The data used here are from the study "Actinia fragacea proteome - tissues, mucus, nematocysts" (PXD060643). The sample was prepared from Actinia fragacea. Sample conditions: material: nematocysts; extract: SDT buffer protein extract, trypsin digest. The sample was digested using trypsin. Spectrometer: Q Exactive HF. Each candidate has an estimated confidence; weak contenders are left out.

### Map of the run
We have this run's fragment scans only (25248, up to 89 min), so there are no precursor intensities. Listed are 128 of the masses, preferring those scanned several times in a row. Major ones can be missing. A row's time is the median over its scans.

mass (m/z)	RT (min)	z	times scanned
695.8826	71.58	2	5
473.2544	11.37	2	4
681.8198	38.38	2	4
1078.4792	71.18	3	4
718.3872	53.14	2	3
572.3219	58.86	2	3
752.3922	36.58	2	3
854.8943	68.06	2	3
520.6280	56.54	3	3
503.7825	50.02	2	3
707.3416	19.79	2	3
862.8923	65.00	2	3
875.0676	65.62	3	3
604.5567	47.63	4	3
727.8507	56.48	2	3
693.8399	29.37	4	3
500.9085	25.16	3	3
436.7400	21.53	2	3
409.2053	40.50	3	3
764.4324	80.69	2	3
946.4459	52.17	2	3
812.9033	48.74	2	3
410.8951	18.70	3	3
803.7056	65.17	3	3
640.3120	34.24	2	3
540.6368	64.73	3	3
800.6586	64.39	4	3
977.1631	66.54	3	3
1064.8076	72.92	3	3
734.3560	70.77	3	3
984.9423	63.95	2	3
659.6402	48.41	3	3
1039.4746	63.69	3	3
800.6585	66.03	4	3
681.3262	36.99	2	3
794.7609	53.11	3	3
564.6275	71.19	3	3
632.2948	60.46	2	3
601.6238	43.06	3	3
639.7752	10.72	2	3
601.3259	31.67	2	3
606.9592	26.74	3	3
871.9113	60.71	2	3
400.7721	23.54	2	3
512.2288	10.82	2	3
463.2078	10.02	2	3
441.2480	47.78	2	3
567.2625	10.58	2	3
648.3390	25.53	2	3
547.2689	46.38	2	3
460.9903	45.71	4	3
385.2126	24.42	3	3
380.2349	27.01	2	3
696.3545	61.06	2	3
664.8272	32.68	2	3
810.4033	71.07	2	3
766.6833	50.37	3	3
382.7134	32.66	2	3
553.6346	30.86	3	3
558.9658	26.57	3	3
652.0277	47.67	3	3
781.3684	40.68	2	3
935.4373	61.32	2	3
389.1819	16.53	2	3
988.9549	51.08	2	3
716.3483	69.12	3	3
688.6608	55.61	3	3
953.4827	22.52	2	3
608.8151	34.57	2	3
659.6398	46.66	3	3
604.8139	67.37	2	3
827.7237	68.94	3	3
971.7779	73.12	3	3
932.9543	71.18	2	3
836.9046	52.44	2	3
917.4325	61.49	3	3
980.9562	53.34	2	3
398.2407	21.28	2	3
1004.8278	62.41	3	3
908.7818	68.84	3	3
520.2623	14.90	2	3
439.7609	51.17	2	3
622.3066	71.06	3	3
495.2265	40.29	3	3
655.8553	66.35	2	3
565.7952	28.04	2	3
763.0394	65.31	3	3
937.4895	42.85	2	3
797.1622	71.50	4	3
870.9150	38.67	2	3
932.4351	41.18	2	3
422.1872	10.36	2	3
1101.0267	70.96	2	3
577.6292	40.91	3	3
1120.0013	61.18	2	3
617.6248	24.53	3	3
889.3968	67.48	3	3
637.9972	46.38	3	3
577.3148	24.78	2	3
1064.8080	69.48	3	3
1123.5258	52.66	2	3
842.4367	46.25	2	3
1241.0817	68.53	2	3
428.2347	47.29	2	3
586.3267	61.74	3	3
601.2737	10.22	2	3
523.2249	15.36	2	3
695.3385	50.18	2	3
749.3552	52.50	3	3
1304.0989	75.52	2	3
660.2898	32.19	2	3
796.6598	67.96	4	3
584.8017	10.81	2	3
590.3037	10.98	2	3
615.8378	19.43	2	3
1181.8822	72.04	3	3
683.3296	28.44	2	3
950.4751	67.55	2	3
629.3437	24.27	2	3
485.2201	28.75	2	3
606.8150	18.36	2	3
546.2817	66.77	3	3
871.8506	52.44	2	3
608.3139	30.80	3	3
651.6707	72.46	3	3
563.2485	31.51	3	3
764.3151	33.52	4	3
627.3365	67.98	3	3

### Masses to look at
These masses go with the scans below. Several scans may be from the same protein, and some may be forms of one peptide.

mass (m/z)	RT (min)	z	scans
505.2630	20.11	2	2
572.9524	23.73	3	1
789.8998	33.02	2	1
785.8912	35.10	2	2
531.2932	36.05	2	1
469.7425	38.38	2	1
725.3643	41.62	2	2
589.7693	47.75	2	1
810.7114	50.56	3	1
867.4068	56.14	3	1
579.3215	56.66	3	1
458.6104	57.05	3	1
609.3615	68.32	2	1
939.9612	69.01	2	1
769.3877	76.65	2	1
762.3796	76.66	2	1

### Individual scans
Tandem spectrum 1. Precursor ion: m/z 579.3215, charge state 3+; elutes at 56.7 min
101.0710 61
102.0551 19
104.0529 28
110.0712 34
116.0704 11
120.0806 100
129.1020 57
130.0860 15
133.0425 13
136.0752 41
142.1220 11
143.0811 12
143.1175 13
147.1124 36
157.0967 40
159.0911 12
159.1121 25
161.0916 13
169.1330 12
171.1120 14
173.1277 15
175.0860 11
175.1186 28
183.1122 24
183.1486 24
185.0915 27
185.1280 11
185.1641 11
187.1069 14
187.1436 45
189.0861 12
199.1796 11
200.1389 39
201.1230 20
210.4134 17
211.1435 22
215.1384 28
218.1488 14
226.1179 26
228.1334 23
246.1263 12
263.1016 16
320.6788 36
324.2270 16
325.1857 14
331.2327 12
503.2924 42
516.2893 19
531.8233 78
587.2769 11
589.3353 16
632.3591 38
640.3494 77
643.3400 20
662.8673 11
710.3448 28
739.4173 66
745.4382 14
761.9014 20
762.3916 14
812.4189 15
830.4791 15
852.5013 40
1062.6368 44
Best match: SPQVFDPLLVHSQLR, almost certain, 99%
Assigned peaks:
120.08 Imm-F
531.82 y9^2
640.35 y5
739.42 y6
101.07 Imm-Q
1062.64 y9
503.29 y4
157.10 a2
852.50 y7
320.68 y5^2
110.07 Imm-H
175.12 y1
185.09 b2
589.34 y10^2
324.23 int(PLL)
325.19 int(PQV)
587.28 int(PQVFD)
662.87 y11^2

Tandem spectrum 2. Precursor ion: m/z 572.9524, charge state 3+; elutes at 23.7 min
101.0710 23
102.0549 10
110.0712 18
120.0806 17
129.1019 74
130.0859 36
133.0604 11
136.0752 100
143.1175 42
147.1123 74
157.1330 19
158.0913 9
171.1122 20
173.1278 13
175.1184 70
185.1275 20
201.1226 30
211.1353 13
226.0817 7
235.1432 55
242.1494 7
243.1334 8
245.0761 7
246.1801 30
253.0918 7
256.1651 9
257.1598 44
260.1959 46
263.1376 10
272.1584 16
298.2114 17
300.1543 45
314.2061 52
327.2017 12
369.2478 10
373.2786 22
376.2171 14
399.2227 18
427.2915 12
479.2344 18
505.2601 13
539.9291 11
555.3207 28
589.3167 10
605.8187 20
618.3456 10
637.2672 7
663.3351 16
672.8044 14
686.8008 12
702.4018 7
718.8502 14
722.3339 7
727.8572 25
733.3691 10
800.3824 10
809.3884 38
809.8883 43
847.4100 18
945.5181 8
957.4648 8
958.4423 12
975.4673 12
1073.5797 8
Best match: VYEDHQDKIDEVVK, almost certain, 99%
Assigned peaks:
136.08 Imm-Y
129.10 y1-H2O
147.11 y1
235.14 a2
809.89 y13^2 M+1
809.39 y13^2
130.09 y1-NH3
246.18 y2
727.86 y12^2
101.07 Imm-Q
605.82 y10^2
110.07 Imm-H
663.34 y11^2
718.85 y12-H2O^2
173.13 y3^2
686.80 b11^2
539.93 y13^3
263.14 b2
800.38 y13-H2O^2
102.05 Imm-E
589.32 y5
1073.58 y9
945.52 y8
702.40 y6

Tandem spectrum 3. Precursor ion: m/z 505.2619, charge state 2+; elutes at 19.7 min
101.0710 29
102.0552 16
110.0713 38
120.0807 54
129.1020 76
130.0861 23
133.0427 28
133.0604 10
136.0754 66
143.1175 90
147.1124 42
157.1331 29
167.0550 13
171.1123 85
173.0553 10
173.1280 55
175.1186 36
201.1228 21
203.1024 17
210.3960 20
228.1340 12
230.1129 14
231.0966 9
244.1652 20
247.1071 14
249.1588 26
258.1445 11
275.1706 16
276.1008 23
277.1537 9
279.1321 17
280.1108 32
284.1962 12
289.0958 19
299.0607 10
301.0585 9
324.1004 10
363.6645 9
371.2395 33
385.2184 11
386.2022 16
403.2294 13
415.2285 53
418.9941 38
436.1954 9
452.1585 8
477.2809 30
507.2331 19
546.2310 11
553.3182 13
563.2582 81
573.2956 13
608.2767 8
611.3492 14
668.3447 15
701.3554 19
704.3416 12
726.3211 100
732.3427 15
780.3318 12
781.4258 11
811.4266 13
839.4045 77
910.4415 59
Best match: VALYC[+57.0215]QQK, almost certain, 99%
Assigned peaks:
726.32 y5
143.12 a2
171.11 b2
563.26 y4
839.40 y6
129.10 y1-H2O
136.08 Imm-Y
910.44 y7
147.11 y1
101.07 Imm-Q
133.04 Imm-C(cam)
249.16 int(LY-CO)
130.09 y1-NH3
289.10 int(C[+57.0215]Q)
275.17 y2
386.20 y3-NH3
403.23 y3
284.20 b3
385.22 y3-H2O
258.14 y2-NH3
546.23 y4-NH3
324.10 int(YC[+57.0215])
277.15 int(LY)
363.66 y5^2
452.16 int(YC[+57.0215]Q)

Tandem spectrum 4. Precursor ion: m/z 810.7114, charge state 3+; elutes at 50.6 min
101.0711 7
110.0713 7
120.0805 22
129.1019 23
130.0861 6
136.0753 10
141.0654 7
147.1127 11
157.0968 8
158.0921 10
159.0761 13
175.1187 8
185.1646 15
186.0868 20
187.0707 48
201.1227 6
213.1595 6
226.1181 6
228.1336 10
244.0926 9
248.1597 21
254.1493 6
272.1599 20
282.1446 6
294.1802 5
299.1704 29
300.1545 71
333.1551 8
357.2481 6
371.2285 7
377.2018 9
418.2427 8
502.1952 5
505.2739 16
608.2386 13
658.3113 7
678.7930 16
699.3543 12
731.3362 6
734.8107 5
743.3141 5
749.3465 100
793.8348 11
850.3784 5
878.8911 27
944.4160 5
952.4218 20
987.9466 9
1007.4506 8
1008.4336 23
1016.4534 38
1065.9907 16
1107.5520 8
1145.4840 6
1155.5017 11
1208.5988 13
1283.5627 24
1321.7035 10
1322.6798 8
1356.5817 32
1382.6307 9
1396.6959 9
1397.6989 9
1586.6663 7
Best match: GEIVGAFGLTEPNHGSDPGSMETK, almost certain, 99%
Assigned peaks:
749.35 y7
300.15 b3
187.07 b2
1016.45 y20^2
1356.58 y13
878.89 y17^2
129.10 y1-H2O
1008.43 y10
120.08 Imm-F
248.16 y2
952.42 y18^2
272.16 a3
1065.99 y21^2
678.79 y13^2
185.16 int(IV-CO)
159.08 a2
608.24 int(PNHGSD)
147.11 y1
793.83 y15^2
228.13 int(VGA)
987.95 y19^2
377.20 y3
157.10 int(VG)
1007.45 y20-H2O^2
333.16 int(GAFG)
110.07 Imm-H
1586.67 y15
731.34 y7-H2O
1145.48 y11
213.16 int(IV)
282.14 b3-H2O
130.09 y1-NH3
850.38 y16^2
502.20 int(PGSME)
743.31 y14^2

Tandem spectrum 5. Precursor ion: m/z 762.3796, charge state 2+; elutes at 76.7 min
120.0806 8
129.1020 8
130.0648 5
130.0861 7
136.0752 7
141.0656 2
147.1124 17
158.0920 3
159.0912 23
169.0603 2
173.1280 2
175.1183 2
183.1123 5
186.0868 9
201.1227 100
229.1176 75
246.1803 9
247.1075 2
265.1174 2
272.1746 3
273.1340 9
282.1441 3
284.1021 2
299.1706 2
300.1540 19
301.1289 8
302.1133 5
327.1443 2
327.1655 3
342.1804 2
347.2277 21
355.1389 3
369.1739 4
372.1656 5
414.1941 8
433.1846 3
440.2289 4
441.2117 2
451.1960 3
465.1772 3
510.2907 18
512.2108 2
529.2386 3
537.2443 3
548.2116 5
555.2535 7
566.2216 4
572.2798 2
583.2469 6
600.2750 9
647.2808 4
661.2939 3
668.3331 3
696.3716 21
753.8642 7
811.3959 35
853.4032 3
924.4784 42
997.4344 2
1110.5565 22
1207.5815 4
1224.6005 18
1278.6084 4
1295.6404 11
Best match: DLANWLDWYTVK, almost certain, 99%
Assigned peaks:
201.12 a2
229.12 b2
924.48 y7
811.40 y6
159.09 Imm-W
1110.56 y8
347.23 y3
696.37 y5
300.15 b3
510.29 y4
1224.60 y9
147.11 y1
1295.64 y10
246.18 y2
600.28 b5
273.13 int(NW-CO)
186.09 int(AN)
301.13 int(NW)
414.19 b4
129.10 y1-H2O
136.08 Imm-Y
753.86 precursor-NH3^2
130.09 y1-NH3
583.25 b5-NH3
372.17 int(ANW)
302.11 int(DW)
1207.58 y9-NH3
1278.61 y10-NH3
566.22 int(DWYT)
529.24 int(NWLD)
465.18 int(DWY)
158.09 int(AN-CO)
282.14 b3-H2O
451.20 int(WYT)
433.18 int(WYT-H2O)
299.17 int(LAN)
572.28 a5
265.12 int(YT)
247.11 int(YT-H2O)
997.43 b8-NH3

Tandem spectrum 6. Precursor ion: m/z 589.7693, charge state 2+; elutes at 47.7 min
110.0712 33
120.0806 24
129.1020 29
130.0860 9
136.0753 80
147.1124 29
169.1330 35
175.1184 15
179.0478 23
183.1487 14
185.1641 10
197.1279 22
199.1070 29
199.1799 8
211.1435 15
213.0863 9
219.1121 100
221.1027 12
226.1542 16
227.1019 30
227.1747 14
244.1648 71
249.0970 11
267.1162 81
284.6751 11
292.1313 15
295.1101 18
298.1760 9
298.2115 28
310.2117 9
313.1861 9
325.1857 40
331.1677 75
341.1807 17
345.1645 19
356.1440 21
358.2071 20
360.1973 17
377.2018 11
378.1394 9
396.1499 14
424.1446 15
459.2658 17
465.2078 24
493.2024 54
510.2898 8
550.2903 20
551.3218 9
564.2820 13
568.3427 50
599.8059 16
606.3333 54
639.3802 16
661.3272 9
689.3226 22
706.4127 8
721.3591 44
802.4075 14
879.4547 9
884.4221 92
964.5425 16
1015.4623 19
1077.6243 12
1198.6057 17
Best match: YMYDFVANR, almost certain, 99%
Assigned peaks:
884.42 y7
267.12 a2
136.08 Imm-Y
606.33 y5
721.36 y6
120.08 Imm-F
1015.46 y8
295.11 b2
459.27 y4
360.20 y3
175.12 y1

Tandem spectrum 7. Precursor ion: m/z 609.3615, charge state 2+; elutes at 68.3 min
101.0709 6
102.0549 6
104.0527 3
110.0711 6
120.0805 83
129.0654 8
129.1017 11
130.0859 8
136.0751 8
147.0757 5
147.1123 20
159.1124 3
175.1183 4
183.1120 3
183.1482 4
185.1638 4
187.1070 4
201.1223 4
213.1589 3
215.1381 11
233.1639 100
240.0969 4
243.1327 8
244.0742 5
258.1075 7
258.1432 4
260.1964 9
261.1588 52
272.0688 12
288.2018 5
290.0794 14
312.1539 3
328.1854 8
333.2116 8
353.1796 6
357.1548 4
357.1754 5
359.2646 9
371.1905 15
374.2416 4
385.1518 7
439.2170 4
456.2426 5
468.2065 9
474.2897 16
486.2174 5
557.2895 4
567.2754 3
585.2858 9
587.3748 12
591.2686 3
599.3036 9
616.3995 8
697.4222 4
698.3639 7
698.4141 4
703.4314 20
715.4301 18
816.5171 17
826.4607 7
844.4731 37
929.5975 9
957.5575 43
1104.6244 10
Best match: LFLEQIDVIK, almost certain, 99%
Assigned peaks:
233.16 a2
120.08 Imm-F
261.16 b2
957.56 y8
844.47 y7
147.11 y1
715.43 y6
474.29 y4
371.19 int(LEQ)
587.37 y5
215.14 int(LE-CO)
129.10 y1-H2O
1104.62 y9
260.20 y2
359.26 y3
130.09 y1-NH3
328.19 int(IDV)
243.13 int(LE)
258.11 int(EQ)
826.46 y7-H2O
101.07 Imm-Q
102.05 Imm-E
353.18 int(LEQ-H2O)
456.24 int(QIDV)
357.18 int(QID)
486.22 int(EQID)
374.24 b3
240.10 int(EQ-H2O)
697.42 y6-H2O
185.16 int(VI-CO)
213.16 int(VI)

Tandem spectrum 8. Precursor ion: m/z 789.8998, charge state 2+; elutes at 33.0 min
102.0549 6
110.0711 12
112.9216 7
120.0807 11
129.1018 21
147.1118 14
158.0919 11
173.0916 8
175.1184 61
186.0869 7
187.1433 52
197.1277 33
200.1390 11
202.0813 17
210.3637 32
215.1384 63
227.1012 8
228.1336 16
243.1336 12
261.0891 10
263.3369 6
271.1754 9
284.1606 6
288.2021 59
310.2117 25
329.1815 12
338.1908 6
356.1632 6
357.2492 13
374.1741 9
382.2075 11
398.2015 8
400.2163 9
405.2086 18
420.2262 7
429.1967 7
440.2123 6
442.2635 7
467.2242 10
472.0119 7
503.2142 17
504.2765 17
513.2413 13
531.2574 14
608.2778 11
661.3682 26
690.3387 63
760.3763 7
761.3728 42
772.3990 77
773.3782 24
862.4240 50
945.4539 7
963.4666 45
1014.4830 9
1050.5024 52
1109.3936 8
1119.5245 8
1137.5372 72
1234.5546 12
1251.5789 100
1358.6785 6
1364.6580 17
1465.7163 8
Best match: ITINSSTTAGEVTER, almost certain, 99%
Assigned peaks:
1251.58 y12
1137.54 y11
215.14 b2
690.34 y6
175.12 y1
187.14 a2
1050.50 y10
862.42 y8
963.47 y9
761.37 y7
197.13 b2-H2O
310.21 b3-H2O
405.21 y3
202.08 int(NS)
1364.66 y13
504.28 y4
228.13 int(IN)
1234.55 y12-NH3
329.18 int(TIN)
200.14 int(IN-CO)
158.09 y1-NH3
173.09 int(TA)
1465.72 y14
1119.52 y11-H2O
442.26 b4
945.45 y9-H2O
102.05 Imm-E

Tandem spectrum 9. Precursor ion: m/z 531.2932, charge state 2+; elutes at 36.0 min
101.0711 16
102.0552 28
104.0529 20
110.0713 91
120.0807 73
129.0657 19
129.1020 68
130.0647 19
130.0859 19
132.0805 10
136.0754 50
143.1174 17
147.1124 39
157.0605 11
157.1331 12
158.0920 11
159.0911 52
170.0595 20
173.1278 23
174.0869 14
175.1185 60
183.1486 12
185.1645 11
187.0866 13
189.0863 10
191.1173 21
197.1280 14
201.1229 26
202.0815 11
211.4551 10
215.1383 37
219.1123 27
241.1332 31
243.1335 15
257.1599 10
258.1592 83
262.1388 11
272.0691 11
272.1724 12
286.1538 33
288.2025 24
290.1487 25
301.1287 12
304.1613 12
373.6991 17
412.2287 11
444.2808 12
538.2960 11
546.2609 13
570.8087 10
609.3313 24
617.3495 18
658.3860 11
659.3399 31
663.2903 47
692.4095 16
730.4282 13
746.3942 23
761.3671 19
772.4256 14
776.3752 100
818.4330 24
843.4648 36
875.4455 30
Best match: FAAILENQR, almost certain, 99%
Assigned peaks:
120.08 Imm-F
175.12 y1
843.46 y7
659.34 y5
102.06 Imm-E
219.11 b2
290.15 b3
191.12 a2
101.07 Imm-Q
772.43 y6
546.26 y4
158.09 y1-NH3

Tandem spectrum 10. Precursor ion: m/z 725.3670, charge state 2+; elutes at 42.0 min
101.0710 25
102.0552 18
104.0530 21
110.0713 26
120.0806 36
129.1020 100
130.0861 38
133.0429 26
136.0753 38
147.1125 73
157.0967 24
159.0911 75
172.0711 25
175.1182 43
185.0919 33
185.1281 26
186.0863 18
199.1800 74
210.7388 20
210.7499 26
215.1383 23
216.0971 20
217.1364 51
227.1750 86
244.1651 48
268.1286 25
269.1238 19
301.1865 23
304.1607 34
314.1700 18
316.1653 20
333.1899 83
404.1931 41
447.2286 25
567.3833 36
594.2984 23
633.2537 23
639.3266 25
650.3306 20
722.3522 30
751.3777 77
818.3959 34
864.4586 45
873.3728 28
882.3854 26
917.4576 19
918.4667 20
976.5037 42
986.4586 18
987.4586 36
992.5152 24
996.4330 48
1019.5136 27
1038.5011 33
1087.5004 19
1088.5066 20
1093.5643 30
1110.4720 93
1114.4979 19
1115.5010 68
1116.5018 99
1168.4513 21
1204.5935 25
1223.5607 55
Best match: LLLNNC[+57.0215]QFNSAR, almost certain, 99%
Assigned peaks:
1110.47 y9
227.18 b2
333.19 y3
199.18 a2
1223.56 y10
996.43 y8
175.12 y1
120.08 Imm-F
722.35 y6
133.04 Imm-C(cam)
882.39 y7
447.23 y4
1204.59 b10
101.07 Imm-Q
594.30 y5
316.17 y3-NH3
986.46 b8-NH3

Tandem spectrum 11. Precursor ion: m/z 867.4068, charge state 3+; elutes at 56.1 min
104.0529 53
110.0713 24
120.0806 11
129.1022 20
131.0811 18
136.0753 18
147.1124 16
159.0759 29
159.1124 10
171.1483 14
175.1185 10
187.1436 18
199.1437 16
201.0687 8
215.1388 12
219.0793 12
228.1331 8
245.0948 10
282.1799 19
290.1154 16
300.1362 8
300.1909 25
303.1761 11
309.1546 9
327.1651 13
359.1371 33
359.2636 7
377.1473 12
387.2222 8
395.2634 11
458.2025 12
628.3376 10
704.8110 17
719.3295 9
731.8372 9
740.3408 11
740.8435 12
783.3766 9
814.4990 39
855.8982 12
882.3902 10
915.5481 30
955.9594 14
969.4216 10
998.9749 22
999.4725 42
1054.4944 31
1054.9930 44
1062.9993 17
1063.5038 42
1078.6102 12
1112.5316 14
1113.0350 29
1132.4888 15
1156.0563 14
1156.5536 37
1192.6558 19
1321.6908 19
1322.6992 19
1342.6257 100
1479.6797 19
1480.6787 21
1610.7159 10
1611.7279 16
Best match: SAMSVQSSLVMHPIYSYGTEEQR, almost certain, 99%
Assigned peaks:
1342.63 y11
104.05 Imm-M
1054.99 y18-NH3^2 M+1
999.47 y17^2 M+1
359.14 b4-H2O
1054.49 y18-NH3^2
159.08 b2
1113.04 y19^2 M+1
300.19 int(SLV)
110.07 Imm-H
998.97 y17^2
1480.68 y12 M+1
1479.68 y12
282.18 int(SLV-H2O)
131.08 a2
136.08 Imm-Y
1063.00 y18^2
290.12 b3
1611.73 y13 M+1
1132.49 y9
1112.53 y19^2
1156.06 y20^2
458.20 b5-H2O
377.15 b4
740.84 y12^2 M+1
219.08 int(MS)
303.18 y2
740.34 y12^2
175.12 y1
1610.72 y13
969.42 y8
882.39 y7
731.84 y12-NH3^2
719.33 y6
201.07 int(MS-H2O)
387.22 int(SSLV)
228.13 int(VQ)

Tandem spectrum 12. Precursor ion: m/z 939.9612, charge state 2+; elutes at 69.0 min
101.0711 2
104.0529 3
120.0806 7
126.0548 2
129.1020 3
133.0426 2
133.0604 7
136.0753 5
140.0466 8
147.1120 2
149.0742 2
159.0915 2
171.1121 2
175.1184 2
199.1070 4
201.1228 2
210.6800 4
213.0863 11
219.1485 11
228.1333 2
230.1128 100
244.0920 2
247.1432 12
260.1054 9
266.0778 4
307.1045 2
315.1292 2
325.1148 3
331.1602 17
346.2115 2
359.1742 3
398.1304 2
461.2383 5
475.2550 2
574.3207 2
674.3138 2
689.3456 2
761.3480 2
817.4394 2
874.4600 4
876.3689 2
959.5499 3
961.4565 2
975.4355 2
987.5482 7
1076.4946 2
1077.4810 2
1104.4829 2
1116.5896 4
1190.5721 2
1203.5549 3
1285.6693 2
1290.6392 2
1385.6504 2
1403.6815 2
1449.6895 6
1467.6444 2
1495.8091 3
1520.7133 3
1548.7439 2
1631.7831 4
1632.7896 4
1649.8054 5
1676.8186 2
Best match: FVVDIDKGIEMSDVTPN, almost certain, 99%
Assigned peaks:
230.11 y2
331.16 y3
247.14 b2
219.15 a2
213.09 y2-NH3
133.06 y1
120.08 Imm-F
987.55 b9
1449.69 b13
461.24 b4
1649.81 b15
1632.79 b15-H2O M+1
1116.59 b10
1631.78 b15-H2O
199.11 int(TP)
874.46 b8
959.55 a9
104.05 Imm-M
201.12 int(VT)
1548.74 b14
574.32 b5
689.35 b6
346.21 b3
171.11 int(GI)
1190.57 y11
817.44 b7

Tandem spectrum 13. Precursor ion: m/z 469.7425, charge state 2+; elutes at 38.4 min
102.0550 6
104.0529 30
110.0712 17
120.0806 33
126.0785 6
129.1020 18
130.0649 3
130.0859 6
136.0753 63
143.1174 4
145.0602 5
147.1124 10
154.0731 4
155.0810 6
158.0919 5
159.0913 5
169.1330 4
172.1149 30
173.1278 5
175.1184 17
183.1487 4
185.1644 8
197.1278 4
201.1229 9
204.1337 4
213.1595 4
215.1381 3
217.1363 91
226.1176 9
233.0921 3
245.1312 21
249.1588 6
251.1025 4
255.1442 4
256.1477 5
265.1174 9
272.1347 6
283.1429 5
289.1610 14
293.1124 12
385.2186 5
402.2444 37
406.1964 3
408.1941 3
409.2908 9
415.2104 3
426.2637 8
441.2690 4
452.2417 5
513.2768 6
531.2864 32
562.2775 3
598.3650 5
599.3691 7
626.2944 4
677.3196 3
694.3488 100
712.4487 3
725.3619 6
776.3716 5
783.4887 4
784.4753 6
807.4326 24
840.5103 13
Best match: MLYELGGR, almost certain, 99%
Assigned peaks:
694.35 y6
217.14 a2
136.08 Imm-Y
402.24 y4
531.29 y5
104.05 Imm-M
807.43 y7
245.13 b2
175.12 y1
289.16 y3
293.11 int(YE)
265.12 int(YE-CO)
102.06 Imm-E
272.13 y3-NH3
513.28 y5-H2O
158.09 y1-NH3
385.22 y4-NH3
406.20 int(LYE)
408.19 b3
677.32 y6-NH3

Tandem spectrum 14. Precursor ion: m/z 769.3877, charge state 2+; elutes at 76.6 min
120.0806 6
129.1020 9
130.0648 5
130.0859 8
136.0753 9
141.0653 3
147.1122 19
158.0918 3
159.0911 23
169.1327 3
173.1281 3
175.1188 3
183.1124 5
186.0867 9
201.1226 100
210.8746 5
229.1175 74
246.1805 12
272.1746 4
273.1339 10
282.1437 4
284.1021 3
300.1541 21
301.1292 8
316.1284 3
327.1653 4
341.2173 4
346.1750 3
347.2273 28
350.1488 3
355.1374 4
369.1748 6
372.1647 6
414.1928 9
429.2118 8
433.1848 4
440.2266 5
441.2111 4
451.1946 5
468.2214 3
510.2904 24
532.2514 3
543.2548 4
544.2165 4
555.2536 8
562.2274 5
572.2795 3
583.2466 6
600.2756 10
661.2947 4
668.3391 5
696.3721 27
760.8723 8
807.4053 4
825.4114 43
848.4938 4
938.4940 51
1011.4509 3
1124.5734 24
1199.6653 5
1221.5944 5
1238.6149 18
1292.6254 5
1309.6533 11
Best match: no reliable match

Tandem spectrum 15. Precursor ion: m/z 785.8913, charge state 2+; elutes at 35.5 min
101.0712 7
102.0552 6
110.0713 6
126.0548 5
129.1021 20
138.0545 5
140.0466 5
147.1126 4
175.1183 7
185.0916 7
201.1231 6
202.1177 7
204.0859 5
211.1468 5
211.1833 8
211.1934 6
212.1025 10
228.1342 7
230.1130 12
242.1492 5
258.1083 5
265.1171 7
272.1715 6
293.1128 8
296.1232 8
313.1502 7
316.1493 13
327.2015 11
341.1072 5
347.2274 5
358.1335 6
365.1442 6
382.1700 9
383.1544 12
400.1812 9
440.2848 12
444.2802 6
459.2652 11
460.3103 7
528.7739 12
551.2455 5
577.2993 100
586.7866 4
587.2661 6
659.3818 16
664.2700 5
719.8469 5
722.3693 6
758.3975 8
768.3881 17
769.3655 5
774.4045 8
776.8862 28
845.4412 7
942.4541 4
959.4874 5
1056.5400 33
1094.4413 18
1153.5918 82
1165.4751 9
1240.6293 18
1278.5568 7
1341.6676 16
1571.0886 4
Best match: QTTSPPNADSIGNLR, almost certain, 99%
Assigned peaks:
577.30 y11^2
1153.59 y11
1056.54 y10
776.89 precursor-H2O^2
1240.63 y12
659.38 y6
1341.67 y13
316.15 int(DSI)
528.77 y10^2
230.11 b2
459.27 y4
212.10 b2-H2O
400.18 b4-H2O
774.40 y7
175.12 y1
202.12 a2
185.09 int(SP)
101.07 a1
845.44 y8
313.15 b3-H2O
228.13 int(NL)
201.12 int(SI)
959.49 y9
942.45 y9-NH3

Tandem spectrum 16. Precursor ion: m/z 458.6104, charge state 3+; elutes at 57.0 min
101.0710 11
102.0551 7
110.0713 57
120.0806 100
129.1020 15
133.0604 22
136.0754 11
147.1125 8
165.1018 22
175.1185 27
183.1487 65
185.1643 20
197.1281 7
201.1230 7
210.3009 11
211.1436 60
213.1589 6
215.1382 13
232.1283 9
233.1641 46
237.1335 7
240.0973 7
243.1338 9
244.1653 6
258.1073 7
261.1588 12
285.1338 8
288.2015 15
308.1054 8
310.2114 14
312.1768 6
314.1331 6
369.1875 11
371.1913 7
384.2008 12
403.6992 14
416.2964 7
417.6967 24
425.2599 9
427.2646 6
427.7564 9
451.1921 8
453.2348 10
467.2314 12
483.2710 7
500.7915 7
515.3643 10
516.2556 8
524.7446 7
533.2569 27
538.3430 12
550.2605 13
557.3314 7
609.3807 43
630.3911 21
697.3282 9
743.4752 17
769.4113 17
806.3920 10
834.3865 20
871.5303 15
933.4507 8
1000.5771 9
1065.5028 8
Compared with scan 7, the neutral mass is about 156.10 Da heavier. Recurring here: scan 7's b2. Shifted by that mass: scan 7's y2 to 416.30 (y3 here), y3 to 515.36 (y4 here), y4 to 630.39 (y5 here), y5 to 743.48 (y6 here), y6 to 871.53 (y7 here).
Best match: LFLEQIDVIKR, almost certain, 98%
Assigned peaks:
120.08 Imm-F
233.16 a2
175.12 y1
630.39 y5
743.48 y6
871.53 y7
261.16 b2
101.07 Imm-Q
515.36 y4
1000.58 y8
427.76 y7-NH3^2
371.19 int(LEQ)
500.79 y8^2
557.33 y9^2
416.30 y3
102.06 Imm-E
427.26 y7-H2O^2

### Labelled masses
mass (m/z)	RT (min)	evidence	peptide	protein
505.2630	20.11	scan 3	VALYC[+57.0215]QQK	Abl interactor 2-like (A0A6P8IN58)
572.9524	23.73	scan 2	VYEDHQDKIDEVVK	Reticulon-like protein (A0A6P8HLT4)
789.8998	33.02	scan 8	ITINSSTTAGEVTER	LOW QUALITY PROTEIN: unconventional myosin-X-like (A0A6P8ICV7)
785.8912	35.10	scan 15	QTTSPPNADSIGNLR	LOW QUALITY PROTEIN: unconventional myosin-X-like (A0A6P8ICV7)
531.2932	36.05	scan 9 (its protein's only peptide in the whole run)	FAAILENQR	Uncharacterized protein LOC116297557 (A0A6P8I2A8) (rests on one peptide)
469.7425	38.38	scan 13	MLYELGGR	Dipeptidase (A0A6P8IF81)
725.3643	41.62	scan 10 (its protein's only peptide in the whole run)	LLLNNC[+57.0215]QFNSAR	Uncharacterized secreted protein ARB_06907-like (A0A6P8H2N6) (rests on one peptide)
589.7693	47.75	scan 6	YMYDFVANR	Aminopeptidase N-like (A0A6P8HWU7)
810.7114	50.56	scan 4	GEIVGAFGLTEPNHGSDPGSMETK	glutaryl-CoA dehydrogenase (ETF) (A0A6P8I0D3)
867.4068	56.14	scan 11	SAMSVQSSLVMHPIYSYGTEEQR	glutaryl-CoA dehydrogenase (ETF) (A0A6P8I0D3)
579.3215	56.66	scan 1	SPQVFDPLLVHSQLR	LOW QUALITY PROTEIN: unconventional myosin-X-like (A0A6P8ICV7)
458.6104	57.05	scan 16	LFLEQIDVIKR	Dipeptidase (A0A6P8IF81)
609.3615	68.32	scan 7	LFLEQIDVIK	Dipeptidase (A0A6P8IF81)
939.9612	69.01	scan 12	FVVDIDKGIEMSDVTPN	26S proteasome regulatory subunit 8 (A0A6P8IJ01)
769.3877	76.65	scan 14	unassigned	-
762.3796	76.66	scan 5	DLANWLDWYTVK	Aminopeptidase N-like (A0A6P8HWU7)

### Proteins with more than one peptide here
- Scans 1, 8 and 15: 3 peptides of LOW QUALITY PROTEIN: unconventional myosin-X-like (LOC116299209, A0A6P8ICV7, Actinia tenebrosa). These scans cover residues 640-654, 1411-1425 and 1512-1526 of its 1851 residues.
- Scans 4 and 11: 2 peptides of glutaryl-CoA dehydrogenase (ETF) (LOC116294830, A0A6P8I0D3, Actinia tenebrosa). These scans cover residues 140-162 and 172-195 of its 435 residues.
- Scans 5 and 6: 2 peptides of Aminopeptidase N-like (LOC116293747, A0A6P8HWU7, Actinia tenebrosa). These scans cover residues 82-90 and 165-176 of its 187 residues.
- Scans 7, 13 and 16: 3 peptides of Dipeptidase (LOC116300617, A0A6P8IF81, Actinia tenebrosa). These scans cover residues 115-125 and 173-180 of its 399 residues.